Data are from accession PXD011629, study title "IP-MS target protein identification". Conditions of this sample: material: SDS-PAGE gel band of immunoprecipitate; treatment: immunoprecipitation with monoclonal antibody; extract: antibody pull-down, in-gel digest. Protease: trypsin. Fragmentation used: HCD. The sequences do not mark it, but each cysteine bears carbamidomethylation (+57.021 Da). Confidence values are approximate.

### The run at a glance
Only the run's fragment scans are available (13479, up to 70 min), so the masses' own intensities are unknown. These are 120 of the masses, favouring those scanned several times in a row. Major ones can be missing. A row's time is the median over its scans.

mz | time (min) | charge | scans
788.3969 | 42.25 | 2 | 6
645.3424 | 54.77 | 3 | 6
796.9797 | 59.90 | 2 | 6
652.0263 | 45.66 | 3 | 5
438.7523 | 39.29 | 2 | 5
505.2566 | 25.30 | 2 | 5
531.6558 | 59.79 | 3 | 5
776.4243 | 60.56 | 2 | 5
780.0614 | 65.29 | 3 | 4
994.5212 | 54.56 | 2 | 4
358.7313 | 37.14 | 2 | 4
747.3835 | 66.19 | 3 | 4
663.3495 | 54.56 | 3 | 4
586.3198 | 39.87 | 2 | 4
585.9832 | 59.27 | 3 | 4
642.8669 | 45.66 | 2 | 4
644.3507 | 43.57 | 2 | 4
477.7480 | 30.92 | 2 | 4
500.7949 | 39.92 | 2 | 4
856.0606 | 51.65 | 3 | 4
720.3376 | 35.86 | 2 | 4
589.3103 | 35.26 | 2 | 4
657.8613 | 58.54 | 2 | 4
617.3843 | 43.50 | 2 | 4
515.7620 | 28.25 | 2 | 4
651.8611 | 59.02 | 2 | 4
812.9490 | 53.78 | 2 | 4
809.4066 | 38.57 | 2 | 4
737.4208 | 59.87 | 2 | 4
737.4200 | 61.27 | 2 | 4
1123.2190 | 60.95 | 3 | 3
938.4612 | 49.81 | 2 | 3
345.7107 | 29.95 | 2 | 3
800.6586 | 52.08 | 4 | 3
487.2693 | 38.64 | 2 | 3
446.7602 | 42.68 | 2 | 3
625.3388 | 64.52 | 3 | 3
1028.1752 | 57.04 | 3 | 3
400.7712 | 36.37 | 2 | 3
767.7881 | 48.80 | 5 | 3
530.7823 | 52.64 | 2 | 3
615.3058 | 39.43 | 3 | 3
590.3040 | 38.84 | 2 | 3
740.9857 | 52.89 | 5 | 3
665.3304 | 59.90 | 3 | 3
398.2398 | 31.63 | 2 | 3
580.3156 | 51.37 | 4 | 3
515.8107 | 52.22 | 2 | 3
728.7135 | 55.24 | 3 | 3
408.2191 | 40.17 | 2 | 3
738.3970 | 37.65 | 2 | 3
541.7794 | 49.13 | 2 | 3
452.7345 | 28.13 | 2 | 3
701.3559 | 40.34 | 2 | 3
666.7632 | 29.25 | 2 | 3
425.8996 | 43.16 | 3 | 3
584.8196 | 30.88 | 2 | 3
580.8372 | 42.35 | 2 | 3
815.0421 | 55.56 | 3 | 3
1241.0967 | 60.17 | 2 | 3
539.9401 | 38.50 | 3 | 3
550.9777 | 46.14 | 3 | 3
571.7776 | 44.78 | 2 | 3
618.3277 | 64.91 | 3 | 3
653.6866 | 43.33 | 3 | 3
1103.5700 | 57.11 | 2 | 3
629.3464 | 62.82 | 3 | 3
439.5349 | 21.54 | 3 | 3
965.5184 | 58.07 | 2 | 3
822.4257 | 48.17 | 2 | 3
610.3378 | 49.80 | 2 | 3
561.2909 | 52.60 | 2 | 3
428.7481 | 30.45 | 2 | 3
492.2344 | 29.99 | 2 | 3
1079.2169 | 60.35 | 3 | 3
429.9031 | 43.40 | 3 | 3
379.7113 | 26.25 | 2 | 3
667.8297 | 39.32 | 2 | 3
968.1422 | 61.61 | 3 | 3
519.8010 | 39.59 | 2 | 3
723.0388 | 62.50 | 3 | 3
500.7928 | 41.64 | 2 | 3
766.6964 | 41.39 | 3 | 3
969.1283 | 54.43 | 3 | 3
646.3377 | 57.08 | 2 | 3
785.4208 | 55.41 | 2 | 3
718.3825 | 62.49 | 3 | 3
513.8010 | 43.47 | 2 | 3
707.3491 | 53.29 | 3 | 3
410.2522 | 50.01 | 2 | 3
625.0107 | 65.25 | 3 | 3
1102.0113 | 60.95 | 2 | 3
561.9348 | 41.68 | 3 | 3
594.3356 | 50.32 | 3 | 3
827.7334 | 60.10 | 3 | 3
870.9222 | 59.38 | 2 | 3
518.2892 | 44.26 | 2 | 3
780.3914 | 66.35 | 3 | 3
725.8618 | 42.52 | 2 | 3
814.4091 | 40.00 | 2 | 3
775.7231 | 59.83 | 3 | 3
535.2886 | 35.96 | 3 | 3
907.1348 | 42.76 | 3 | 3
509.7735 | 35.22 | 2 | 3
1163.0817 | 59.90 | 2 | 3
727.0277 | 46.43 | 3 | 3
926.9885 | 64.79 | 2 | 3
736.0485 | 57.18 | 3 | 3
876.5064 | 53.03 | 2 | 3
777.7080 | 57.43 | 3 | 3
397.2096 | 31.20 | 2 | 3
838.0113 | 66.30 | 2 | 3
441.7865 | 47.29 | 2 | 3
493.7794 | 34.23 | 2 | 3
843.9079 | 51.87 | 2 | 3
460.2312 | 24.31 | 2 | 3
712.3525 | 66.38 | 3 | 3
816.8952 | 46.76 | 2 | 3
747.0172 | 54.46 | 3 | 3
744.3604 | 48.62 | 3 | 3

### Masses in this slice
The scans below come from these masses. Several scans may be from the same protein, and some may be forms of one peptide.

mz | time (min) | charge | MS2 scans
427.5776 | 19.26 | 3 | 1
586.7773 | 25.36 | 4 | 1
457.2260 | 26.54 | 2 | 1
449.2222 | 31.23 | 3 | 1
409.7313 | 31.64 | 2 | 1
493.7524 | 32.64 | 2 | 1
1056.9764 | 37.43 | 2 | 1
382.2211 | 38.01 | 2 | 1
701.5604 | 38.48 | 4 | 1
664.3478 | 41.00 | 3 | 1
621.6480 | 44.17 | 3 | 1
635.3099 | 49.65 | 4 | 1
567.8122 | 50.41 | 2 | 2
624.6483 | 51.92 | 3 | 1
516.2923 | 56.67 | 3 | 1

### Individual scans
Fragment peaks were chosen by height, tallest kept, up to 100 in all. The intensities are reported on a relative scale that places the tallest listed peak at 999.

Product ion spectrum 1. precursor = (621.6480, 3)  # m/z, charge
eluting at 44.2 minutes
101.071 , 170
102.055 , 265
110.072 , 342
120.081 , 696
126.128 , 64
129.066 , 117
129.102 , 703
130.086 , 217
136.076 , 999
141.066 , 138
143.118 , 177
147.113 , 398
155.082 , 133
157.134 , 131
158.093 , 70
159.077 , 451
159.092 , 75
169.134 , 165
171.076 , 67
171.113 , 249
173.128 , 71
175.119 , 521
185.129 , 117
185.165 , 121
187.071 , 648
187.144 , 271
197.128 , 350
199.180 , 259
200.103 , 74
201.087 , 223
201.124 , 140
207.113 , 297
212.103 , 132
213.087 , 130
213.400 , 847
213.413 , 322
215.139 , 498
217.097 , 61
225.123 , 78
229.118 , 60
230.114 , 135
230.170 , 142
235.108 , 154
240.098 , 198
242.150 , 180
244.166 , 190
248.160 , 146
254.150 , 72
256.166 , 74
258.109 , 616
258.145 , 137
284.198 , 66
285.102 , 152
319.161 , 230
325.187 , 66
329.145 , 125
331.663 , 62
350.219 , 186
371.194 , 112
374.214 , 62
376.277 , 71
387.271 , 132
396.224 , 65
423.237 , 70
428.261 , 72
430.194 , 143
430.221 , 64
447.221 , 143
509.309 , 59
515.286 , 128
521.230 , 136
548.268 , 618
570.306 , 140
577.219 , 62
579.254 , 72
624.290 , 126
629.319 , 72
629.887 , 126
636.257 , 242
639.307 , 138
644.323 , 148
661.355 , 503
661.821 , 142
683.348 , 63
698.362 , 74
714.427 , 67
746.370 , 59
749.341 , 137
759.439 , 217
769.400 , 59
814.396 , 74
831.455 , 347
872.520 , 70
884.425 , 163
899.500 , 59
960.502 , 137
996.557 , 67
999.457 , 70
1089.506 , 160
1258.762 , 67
Annotation:
- y(1), 147.11
- y(3), 319.16
- y(4), 447.22
- y(5), 548.27
- y(6), 661.36
- y(8), 831.46
- y(9), 960.50
- b(3), 350.22
- b(5), 644.32
- b(10), 1089.51
- y(1)-18, 129.10
- y(1)-17, 130.09
- y(4)-17, 430.19
- b(7)-18, 814.40
- a(2), 185.17
- internal AEG-18, 240.10
- internal AEG, 258.11
- internal GLL, 284.20
- internal AEGL, 371.19
- imm(Q), 101.07
- imm(E), 102.06
- imm(H), 110.07
- imm(F), 120.08
Peptide: VIHM(+15.99)FSTAEGLLTQGDK
Conf.: 0.99
Protein: 3-keto-steroid reductase/17-beta-hydroxysteroid dehydrogenase 7 (HSD17B7, P56937, Homo sapiens)

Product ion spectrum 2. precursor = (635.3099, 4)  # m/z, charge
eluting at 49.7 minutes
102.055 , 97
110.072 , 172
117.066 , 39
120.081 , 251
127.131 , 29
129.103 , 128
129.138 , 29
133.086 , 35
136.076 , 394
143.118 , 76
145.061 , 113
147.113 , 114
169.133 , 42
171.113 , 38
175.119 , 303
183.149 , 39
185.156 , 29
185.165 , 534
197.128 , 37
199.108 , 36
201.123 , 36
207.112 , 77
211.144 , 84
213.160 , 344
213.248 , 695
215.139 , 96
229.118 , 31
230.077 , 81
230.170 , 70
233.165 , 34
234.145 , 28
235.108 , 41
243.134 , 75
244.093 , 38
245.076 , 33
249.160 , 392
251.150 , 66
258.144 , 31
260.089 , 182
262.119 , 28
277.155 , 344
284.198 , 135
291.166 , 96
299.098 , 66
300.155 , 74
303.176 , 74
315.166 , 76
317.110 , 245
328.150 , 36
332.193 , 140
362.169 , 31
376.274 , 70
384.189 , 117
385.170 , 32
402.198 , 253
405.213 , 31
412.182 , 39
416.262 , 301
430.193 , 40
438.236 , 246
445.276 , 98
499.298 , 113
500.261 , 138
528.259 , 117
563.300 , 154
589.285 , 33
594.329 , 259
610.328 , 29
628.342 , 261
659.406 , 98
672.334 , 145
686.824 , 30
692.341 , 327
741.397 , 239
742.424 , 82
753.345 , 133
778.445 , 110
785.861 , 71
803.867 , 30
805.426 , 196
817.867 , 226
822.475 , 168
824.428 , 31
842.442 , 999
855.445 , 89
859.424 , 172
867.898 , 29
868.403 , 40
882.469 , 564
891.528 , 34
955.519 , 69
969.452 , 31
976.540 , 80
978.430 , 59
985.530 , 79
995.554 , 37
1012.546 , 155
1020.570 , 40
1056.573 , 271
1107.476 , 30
Annotation:
- y(1), 175.12
- y(2), 303.18
- y(3), 416.26
- y(4), 563.30
- y(5), 692.34
- y(6), 805.43
- b(2), 277.16
- b(4), 528.26
- b(7), 859.42
- b(13)^2, 753.35
- b(14)^2, 817.87
- y(4)-64, 499.30
- y(5)-64, 628.34
- b(12)-18^2, 686.82
- a(2), 249.16
- a(4), 500.26
- imm(E), 102.06
- imm(H), 110.07
- imm(Y), 136.08
Peptide: IYNHPPHPTM(+15.99)SVDEVLEM(+15.99)LQR
Conf.: 0.99
Protein: CCR4-NOT transcription complex subunit 1 (CNOT1, A5YKK6, Homo sapiens)

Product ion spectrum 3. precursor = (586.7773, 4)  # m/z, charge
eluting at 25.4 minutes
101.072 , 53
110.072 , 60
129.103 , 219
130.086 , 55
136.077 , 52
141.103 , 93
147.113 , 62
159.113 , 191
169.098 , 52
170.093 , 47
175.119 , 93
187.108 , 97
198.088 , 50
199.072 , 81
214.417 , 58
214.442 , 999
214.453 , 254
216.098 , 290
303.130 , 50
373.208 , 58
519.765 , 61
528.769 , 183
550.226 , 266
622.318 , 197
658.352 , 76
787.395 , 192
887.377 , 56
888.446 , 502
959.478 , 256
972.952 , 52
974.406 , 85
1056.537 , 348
Annotation:
- y(1), 147.11
- y(3), 373.21
- y(5), 658.35
- y(6), 787.40
- y(7), 888.45
- y(8), 959.48
- y(9), 1056.54
- y(9)^2, 528.77
- b(2), 187.11
- y(1)-18, 129.10
- y(1)-17, 130.09
- y(9)-18^2, 519.77
- b(2)-18, 169.10
- a(2), 159.11
- internal SQ-18, 198.09
- internal SQ, 216.10
- internal SQS, 303.13
- imm(Q), 101.07
Peptide: VSQSPSKDSEENPATEERPEK
Conf.: 0.90
Protein: Syntaxin-18 (STX18, Q9P2W9, Homo sapiens)

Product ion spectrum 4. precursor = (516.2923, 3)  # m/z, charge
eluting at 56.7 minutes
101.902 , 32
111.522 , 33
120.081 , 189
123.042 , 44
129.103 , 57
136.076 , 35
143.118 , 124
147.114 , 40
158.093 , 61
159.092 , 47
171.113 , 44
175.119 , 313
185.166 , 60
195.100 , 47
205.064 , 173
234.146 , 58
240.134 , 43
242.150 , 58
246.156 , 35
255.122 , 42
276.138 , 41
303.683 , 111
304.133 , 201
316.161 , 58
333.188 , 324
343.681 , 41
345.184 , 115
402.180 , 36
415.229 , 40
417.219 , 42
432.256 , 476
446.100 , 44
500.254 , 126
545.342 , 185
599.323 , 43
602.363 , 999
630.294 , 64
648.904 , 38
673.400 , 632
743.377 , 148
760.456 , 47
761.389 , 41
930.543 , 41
Annotation:
- y(1), 175.12
- y(2), 246.16
- y(3), 333.19
- y(4), 432.26
- y(5), 545.34
- y(6), 602.36
- y(7), 673.40
- y(10), 930.54
- b(2), 205.06
- b(3), 304.13
- b(4), 417.22
- b(8), 761.39
- y(1)-17, 158.09
- y(3)-17, 316.16
- y(4)-17, 415.23
- b(3)-64, 240.13
- b(5)-18, 500.25
- b(6)-18, 599.32
- b(8)-18, 743.38
- a(3), 276.14
- internal GL-28, 143.12
- internal GL, 171.11
- internal GLA, 242.15
Peptide: M(+15.99)GVITVSGLAGLVSAR
Conf.: 0.99
Protein: MICOS complex subunit MIC27 (APOOL, Q6UXV4, Homo sapiens)

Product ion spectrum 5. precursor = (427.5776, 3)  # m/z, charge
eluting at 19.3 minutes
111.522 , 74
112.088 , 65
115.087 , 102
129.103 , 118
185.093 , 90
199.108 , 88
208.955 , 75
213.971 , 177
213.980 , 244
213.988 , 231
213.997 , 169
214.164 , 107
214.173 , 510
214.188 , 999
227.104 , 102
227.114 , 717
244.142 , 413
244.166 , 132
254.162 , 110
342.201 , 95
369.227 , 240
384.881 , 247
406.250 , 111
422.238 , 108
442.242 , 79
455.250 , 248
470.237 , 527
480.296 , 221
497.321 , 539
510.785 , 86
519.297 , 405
Annotation:
- y(2), 244.17
- y(4), 497.32
- y(7)^2, 406.25
- y(9)^2, 519.30
- b(2), 244.14
- b(4), 470.24
- y(1)-18, 129.10
- y(4)-17, 480.30
- y(9)-17^2, 510.79
- b(2)-17, 227.11
- a(4), 442.24
- internal PE-28, 199.11
- internal PE, 227.10
- internal RP, 254.16
- imm(R-17), 112.09
Peptide: SRPETGRPRPK
Conf.: 0.90
Protein: Small ribosomal subunit protein eS10 (RPS10, P46783, Homo sapiens) (or a close relative)

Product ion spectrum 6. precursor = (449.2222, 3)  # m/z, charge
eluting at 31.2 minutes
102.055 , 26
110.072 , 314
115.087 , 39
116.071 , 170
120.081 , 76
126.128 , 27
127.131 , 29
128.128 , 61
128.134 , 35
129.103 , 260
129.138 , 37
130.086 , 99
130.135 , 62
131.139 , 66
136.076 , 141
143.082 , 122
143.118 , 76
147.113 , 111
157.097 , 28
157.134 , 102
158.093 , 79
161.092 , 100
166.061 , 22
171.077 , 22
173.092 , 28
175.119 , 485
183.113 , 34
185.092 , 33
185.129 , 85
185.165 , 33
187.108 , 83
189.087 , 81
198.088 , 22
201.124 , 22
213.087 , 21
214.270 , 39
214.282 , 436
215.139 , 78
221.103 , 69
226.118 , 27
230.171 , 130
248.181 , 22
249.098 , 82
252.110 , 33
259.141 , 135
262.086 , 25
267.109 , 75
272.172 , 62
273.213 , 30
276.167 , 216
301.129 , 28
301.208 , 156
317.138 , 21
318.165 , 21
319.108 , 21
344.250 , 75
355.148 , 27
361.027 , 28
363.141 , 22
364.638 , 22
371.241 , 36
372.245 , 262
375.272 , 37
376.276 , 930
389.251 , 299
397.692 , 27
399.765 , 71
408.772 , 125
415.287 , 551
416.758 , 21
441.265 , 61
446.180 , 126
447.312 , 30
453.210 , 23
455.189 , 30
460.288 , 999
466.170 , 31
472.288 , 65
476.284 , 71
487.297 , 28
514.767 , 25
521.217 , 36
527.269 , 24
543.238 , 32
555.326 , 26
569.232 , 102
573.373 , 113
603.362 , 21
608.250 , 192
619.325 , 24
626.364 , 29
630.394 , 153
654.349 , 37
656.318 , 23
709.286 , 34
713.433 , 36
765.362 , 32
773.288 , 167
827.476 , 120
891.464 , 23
Annotation:
- y(1), 175.12
- y(2), 276.17
- y(3), 389.25
- y(4), 460.29
- y(5), 573.37
- y(6), 630.39
- y(9)^2, 514.77
- b(2), 189.09
- b(4), 455.19
- b(5), 569.23
- b(7), 773.29
- y(1)-17, 158.09
- y(2)-17, 259.14
- y(3)-18, 371.24
- y(7)-64, 713.43
- y(8)-64, 827.48
- b(2)-18, 171.08
- b(7)-64, 709.29
- a(2), 161.09
- internal NM(+15.99)G, 319.11
- imm(E), 102.06
- imm(H), 110.07
Peptide: STEHNM(+15.99)GLALTR
Conf.: 0.99
Protein: Alpha-1,6-mannosyl-glycoprotein 2-beta-N-acetylglucosaminyltransferase (MGAT2, Q10469, Homo sapiens)

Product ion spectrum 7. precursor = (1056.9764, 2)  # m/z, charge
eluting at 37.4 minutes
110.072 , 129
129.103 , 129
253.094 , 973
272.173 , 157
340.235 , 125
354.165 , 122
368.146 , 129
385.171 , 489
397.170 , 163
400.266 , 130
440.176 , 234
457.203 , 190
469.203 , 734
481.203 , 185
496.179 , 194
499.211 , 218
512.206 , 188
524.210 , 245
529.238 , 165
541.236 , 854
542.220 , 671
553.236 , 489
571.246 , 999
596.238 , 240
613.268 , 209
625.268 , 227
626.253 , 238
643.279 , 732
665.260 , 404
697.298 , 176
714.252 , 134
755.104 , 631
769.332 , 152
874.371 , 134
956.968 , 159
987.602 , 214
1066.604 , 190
Annotation: nothing assigned
Peptide: unidentified

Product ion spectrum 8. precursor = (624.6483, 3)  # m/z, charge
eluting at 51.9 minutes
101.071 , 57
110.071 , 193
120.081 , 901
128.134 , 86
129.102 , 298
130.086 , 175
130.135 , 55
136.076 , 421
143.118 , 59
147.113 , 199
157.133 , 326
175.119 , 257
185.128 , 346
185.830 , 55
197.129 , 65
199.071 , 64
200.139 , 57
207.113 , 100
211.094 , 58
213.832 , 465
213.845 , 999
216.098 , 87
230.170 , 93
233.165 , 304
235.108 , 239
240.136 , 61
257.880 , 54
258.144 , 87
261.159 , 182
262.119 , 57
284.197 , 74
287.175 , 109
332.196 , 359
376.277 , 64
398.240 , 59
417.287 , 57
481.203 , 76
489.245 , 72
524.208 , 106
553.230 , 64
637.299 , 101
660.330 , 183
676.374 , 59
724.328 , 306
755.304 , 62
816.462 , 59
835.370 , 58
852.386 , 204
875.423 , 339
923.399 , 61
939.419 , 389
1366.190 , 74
Annotation:
- y(1), 147.11
- y(5), 637.30
- y(6), 724.33
- y(7), 852.39
- y(8), 939.42
- b(2), 185.13
- b(3), 332.20
- y(1)-18, 129.10
- y(1)-17, 130.09
- y(2)-17, 258.14
- y(6)-64, 660.33
- y(8)-64, 875.42
- a(2), 157.13
- internal IFNN, 489.25
- imm(Q), 101.07
- imm(F), 120.08
Peptide: IAFIFNNLSQSNM(+15.99)TQK
Conf.: 0.90
Protein: CCR4-NOT transcription complex subunit 1 (CNOT1, A5YKK6, Homo sapiens)

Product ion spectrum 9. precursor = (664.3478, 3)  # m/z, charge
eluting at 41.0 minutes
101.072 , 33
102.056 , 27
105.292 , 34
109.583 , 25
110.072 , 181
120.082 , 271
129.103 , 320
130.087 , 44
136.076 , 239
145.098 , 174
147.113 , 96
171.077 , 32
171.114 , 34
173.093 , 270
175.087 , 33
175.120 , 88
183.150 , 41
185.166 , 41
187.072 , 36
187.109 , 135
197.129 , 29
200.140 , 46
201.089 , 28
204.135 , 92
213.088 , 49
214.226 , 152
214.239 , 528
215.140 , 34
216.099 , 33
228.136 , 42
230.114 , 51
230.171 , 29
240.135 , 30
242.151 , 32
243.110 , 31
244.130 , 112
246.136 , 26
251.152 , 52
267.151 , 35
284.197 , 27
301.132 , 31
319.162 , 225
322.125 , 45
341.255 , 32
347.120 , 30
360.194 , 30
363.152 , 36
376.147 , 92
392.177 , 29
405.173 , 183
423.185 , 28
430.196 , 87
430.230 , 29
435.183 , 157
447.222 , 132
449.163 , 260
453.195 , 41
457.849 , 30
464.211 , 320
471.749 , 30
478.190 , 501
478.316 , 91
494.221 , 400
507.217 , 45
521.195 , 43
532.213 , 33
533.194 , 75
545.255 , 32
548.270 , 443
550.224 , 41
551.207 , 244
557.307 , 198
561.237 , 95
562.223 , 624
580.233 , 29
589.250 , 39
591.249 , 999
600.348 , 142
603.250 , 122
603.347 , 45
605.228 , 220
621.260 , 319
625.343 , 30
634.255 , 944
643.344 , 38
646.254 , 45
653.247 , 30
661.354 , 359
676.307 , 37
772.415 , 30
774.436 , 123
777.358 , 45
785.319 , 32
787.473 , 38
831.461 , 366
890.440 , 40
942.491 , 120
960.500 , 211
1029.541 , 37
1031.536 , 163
Compared with scan 1, the neutral mass is about 128.10 Da heavier. Recurring here: scan 1's y(1), y(3), y(4), y(5), y(6) and y(8). Shifted by that mass: scan 1's b(3) to 478.32 (b(4) here), b(5) to 772.42 (b(6) here).
Annotation:
- y(1), 147.11
- y(3), 319.16
- y(4), 447.22
- y(5), 548.27
- y(6), 661.35
- y(7), 774.44
- y(8), 831.46
- b(3), 341.26
- b(4), 478.32
- b(6), 772.42
- b(7)^2, 430.23
- b(8), 960.50
- b(9), 1031.54
- y(1)-18, 129.10
- y(1)-17, 130.09
- y(2)-18, 244.13
- y(4)-17, 430.20
- y(6)-18, 643.34
- b(8)-18, 942.49
- b(8)-18^2, 471.75
- internal GLL, 284.20
- internal IHM(+15.99)F, 545.26
- imm(Q), 101.07
- imm(E), 102.06
- imm(H), 110.07
- imm(F), 120.08
Peptide: KVIHM(+15.99)FSTAEGLLTQGDK
Conf.: 0.99
Protein: 3-keto-steroid reductase/17-beta-hydroxysteroid dehydrogenase 7 (HSD17B7, P56937, Homo sapiens)

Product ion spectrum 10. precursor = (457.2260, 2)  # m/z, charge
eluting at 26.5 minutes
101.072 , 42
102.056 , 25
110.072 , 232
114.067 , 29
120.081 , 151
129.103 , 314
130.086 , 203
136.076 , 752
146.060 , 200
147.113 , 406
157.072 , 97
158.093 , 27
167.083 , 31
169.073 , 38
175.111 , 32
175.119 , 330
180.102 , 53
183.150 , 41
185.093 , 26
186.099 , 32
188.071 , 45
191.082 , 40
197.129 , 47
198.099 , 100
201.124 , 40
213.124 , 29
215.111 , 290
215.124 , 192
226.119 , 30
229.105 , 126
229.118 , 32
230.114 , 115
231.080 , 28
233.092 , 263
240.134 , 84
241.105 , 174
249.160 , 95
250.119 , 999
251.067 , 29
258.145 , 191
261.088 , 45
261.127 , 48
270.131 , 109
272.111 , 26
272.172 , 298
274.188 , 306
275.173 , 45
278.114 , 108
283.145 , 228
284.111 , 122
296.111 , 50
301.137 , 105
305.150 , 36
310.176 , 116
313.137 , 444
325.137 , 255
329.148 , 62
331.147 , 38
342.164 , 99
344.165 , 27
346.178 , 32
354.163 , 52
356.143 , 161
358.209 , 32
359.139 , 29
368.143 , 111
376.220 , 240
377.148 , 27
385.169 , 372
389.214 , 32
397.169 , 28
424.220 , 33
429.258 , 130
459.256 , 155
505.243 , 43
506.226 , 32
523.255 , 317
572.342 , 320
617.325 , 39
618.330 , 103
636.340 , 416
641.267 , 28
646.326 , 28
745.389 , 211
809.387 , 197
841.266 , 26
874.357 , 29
Annotation:
- y(1), 147.11
- y(2), 275.17
- y(3), 376.22
- y(4), 523.26
- y(5), 636.34
- b(2), 278.11
- y(1)-18, 129.10
- y(1)-17, 130.09
- y(2)-17, 258.15
- y(3)-18, 358.21
- y(4)-64, 459.26
- y(4)-18, 505.24
- y(4)-17, 506.23
- y(5)-64, 572.34
- y(5)-18, 618.33
- b(2)-17, 261.09
- a(2), 250.12
- internal M(+15.99)TQ-18, 359.14
- internal M(+15.99)TQ, 377.15
- imm(Q), 101.07
- imm(Y), 136.08
Peptide: NYIM(+15.99)TQK
Conf.: 0.99
Protein: 3-keto-steroid reductase/17-beta-hydroxysteroid dehydrogenase 7 (HSD17B7, P56937, Homo sapiens)

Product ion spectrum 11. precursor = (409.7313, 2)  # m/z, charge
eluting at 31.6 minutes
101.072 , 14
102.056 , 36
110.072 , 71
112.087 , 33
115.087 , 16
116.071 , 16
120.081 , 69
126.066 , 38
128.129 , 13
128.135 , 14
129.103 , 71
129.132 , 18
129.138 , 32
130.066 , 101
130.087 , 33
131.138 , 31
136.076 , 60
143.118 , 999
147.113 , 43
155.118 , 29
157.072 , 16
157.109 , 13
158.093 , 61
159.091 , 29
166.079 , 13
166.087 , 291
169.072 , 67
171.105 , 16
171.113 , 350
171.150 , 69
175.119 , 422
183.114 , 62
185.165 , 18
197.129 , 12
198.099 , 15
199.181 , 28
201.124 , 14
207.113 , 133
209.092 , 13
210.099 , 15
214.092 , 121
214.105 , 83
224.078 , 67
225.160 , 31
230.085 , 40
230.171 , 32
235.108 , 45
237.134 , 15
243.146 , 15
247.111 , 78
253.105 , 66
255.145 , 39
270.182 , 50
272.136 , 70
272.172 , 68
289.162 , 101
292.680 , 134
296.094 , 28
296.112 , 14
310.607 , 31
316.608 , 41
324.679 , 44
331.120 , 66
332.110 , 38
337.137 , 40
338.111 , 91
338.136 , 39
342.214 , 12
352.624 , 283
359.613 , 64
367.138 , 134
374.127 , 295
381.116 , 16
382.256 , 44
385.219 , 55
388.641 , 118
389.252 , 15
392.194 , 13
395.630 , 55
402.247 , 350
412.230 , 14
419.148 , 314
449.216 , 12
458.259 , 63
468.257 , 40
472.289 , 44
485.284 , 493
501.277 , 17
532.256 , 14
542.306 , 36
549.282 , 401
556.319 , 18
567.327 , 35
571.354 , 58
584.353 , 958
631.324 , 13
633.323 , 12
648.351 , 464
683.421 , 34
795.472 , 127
Annotation:
- y(1), 175.12
- y(2), 289.16
- y(3), 402.25
- y(4), 549.28
- y(5), 648.35
- y(5)^2, 324.68
- b(2), 171.11
- b(3), 270.18
- y(1)-18, 157.11
- y(1)-17, 158.09
- y(2)-17, 272.14
- y(3)-17, 385.22
- y(4)-64, 485.28
- y(4)-17, 532.26
- y(5)-64, 584.35
- y(5)-17, 631.32
- y(5)-64^2, 292.68
- y(6)-64, 683.42
- a(2), 143.12
- imm(R-17), 112.09
Peptide: AVVM(+15.99)LNR
Conf.: 0.99
Protein: Tyrosine-protein phosphatase non-receptor type 2 (PTPN2, P17706, Homo sapiens)

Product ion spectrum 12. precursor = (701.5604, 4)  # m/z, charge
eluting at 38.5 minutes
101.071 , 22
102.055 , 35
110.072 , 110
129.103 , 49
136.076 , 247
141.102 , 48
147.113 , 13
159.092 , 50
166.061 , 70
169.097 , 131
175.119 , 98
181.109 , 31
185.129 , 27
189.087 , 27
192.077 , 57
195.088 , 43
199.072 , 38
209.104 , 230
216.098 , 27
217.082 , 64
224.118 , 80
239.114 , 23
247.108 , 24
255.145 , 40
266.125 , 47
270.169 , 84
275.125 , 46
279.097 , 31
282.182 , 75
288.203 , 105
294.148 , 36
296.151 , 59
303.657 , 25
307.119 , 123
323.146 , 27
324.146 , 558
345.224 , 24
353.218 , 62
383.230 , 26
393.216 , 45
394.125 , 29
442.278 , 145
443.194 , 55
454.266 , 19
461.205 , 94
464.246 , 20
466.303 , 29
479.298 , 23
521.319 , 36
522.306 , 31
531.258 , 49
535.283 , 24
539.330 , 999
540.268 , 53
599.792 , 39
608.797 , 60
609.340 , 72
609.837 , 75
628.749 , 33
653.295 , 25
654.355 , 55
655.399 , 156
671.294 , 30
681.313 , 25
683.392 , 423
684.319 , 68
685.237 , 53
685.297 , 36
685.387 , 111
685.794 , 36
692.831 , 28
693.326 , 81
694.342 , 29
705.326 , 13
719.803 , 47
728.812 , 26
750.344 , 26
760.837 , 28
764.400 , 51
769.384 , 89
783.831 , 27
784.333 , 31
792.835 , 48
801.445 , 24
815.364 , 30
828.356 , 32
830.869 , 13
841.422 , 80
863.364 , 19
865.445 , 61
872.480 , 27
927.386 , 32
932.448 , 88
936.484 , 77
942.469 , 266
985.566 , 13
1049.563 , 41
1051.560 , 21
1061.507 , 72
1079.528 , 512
Annotation:
- y(1), 175.12
- y(2), 288.20
- y(3), 345.22
- y(4), 442.28
- y(5), 539.33
- y(5)^2, 270.17
- y(6), 654.36
- y(7), 769.38
- y(8), 932.45
- b(2), 209.10
- b(3), 266.13
- b(4), 323.15
- b(7), 681.31
- b(12)^2, 628.75
- b(13)^2, 685.30
- b(14)^2, 728.81
- b(15)^2, 792.84
- y(5)-17, 522.31
- b(14)-18^2, 719.80
- b(15)-18^2, 783.83
- b(15)-17^2, 784.33
- b(17)-17^2, 863.36
- b(18)-18^2, 927.39
- a(2), 181.11
- internal YDD, 394.13
- imm(Q), 101.07
- imm(E), 102.06
- imm(H), 110.07
- imm(Y), 136.08
- b(13)^2+i, 685.79
Peptide: AHGGPNFM(+15.99)M(+15.99)HSGISQASEYDDPPGLR
Conf.: 0.99
Protein: CCR4-NOT transcription complex subunit 1 (CNOT1, A5YKK6, Homo sapiens)

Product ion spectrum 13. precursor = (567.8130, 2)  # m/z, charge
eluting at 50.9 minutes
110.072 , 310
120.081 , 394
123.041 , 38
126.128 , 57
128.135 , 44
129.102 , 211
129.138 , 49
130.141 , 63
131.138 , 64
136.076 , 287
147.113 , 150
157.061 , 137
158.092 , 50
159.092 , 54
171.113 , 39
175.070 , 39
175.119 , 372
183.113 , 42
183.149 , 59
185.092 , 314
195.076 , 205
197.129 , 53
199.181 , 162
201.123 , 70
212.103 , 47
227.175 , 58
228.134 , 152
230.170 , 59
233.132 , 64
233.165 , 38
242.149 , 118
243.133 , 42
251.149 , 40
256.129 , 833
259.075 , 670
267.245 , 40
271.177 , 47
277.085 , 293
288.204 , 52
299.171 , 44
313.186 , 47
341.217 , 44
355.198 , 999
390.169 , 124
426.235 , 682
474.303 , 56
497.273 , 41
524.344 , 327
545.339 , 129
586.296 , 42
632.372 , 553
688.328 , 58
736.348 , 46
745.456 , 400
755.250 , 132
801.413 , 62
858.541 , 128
Annotation:
- y(1), 175.12
- y(2), 288.20
- y(4), 474.30
- y(5), 545.34
- y(6), 632.37
- y(7), 745.46
- y(8), 858.54
- b(2), 277.09
- b(3), 390.17
- y(1)-17, 158.09
- y(2)-17, 271.18
- b(2)-18, 259.08
Peptide: (+42.01)-SM(+15.99)ILSASVIR
Conf.: 0.99
Protein: Vesicle-trafficking protein SEC22a (SEC22A, Q96IW7, Homo sapiens)

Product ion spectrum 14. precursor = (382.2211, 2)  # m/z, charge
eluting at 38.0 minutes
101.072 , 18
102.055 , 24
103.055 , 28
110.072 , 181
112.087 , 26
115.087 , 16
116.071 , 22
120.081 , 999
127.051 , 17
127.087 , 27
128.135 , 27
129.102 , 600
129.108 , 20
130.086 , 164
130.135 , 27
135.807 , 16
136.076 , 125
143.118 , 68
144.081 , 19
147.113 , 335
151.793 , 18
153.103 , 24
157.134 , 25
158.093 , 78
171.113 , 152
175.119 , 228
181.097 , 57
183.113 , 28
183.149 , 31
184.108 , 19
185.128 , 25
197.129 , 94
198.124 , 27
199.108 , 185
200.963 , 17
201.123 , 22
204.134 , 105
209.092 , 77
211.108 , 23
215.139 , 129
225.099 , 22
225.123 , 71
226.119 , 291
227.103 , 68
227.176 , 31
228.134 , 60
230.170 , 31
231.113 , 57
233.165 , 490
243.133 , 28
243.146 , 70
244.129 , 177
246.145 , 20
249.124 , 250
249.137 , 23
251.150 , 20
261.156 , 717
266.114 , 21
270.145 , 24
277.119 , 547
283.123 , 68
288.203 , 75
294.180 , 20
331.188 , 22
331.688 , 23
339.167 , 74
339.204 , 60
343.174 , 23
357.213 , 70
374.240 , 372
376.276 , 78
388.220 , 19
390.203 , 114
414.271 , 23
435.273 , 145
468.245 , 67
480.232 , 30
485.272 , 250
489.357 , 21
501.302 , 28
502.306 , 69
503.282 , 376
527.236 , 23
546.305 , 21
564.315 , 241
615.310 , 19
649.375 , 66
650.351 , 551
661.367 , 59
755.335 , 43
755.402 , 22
Annotation: nothing assigned
Peptide: no confident match

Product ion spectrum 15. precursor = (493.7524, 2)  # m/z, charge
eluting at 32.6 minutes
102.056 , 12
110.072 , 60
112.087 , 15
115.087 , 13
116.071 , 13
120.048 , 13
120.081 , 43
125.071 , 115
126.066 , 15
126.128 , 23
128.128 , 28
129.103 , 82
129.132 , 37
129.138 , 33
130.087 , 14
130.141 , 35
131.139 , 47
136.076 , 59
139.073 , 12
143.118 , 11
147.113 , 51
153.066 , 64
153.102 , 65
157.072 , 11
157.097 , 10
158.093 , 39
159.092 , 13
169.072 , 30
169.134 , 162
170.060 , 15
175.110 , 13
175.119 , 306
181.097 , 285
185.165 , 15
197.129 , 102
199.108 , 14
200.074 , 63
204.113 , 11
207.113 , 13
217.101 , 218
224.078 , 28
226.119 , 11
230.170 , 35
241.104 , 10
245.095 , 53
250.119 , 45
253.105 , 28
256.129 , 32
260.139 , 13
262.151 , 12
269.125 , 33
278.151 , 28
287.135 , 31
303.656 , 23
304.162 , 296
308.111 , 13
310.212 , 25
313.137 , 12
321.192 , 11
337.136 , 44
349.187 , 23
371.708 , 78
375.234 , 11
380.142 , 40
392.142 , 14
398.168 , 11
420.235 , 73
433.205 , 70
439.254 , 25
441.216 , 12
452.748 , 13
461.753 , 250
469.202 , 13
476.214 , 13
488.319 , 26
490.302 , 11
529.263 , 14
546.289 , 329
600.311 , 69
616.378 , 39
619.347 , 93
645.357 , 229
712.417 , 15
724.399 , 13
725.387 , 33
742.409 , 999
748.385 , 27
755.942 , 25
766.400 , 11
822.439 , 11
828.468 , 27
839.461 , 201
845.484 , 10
Annotation:
- y(1), 175.12
- y(2), 304.16
- y(3), 433.21
- y(4), 546.29
- y(5), 645.36
- y(6), 742.41
- y(6)^2, 371.71
- y(7), 839.46
- y(7)^2, 420.24
- b(2), 245.10
- b(4), 441.22
- y(1)-17, 158.09
- y(2)-17, 287.14
- y(4)-17, 529.26
- y(6)-18, 724.40
- y(6)-17, 725.39
- y(7)-17, 822.44
- b(2)-64, 181.10
- b(3)-64, 278.15
- b(5)-64, 490.30
- b(6)-64, 619.35
- b(7)-64, 748.39
- a(1), 120.05
- a(2), 217.10
- parent-64^2, 461.75
- internal PV-28, 169.13
- internal PV, 197.13
- internal PVL, 310.21
- internal PVLE, 439.25
- imm(E), 102.06
- imm(R-17), 112.09
Peptide: M(+15.99)PPVLEER
Conf.: 0.99
Protein: Small ribosomal subunit protein mS22 (MRPS22, P82650, Homo sapiens)

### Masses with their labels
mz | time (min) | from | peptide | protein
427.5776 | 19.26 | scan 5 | SRPETGRPRPK | RPS10 (or a close relative)
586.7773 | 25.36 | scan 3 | VSQSPSKDSEENPATEERPEK | STX18
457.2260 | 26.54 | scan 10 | NYIM(+15.99)TQK | HSD17B7
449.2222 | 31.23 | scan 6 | STEHNM(+15.99)GLALTR | MGAT2
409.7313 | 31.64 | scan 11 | AVVM(+15.99)LNR | PTPN2
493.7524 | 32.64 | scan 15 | M(+15.99)PPVLEER | MRPS22
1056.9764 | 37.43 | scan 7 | no label | -
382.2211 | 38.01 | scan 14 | no label | -
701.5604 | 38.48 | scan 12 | AHGGPNFM(+15.99)M(+15.99)HSGISQASEYDDPPGLR | CNOT1
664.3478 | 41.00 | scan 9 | KVIHM(+15.99)FSTAEGLLTQGDK | HSD17B7
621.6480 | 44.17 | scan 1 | VIHM(+15.99)FSTAEGLLTQGDK | HSD17B7
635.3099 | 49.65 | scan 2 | IYNHPPHPTM(+15.99)SVDEVLEM(+15.99)LQR | CNOT1
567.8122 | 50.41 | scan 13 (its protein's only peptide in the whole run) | (+42.01)-SM(+15.99)ILSASVIR | SEC22A (rests on one peptide)
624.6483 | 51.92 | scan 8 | IAFIFNNLSQSNM(+15.99)TQK | CNOT1
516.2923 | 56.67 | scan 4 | M(+15.99)GVITVSGLAGLVSAR | APOOL

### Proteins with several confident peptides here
- Scans 1, 9 and 10: 3 peptides of 3-keto-steroid reductase/17-beta-hydroxysteroid dehydrogenase 7 (HSD17B7, P56937, Homo sapiens). These scans cover residues 112-129 and 295-301 of its 341 residues.
- Scans 2, 8 and 12: 3 peptides of CCR4-NOT transcription complex subunit 1 (CNOT1, A5YKK6, Homo sapiens). These scans cover residues 855-875, 1099-1114 and 1824-1849 of its 2376 residues.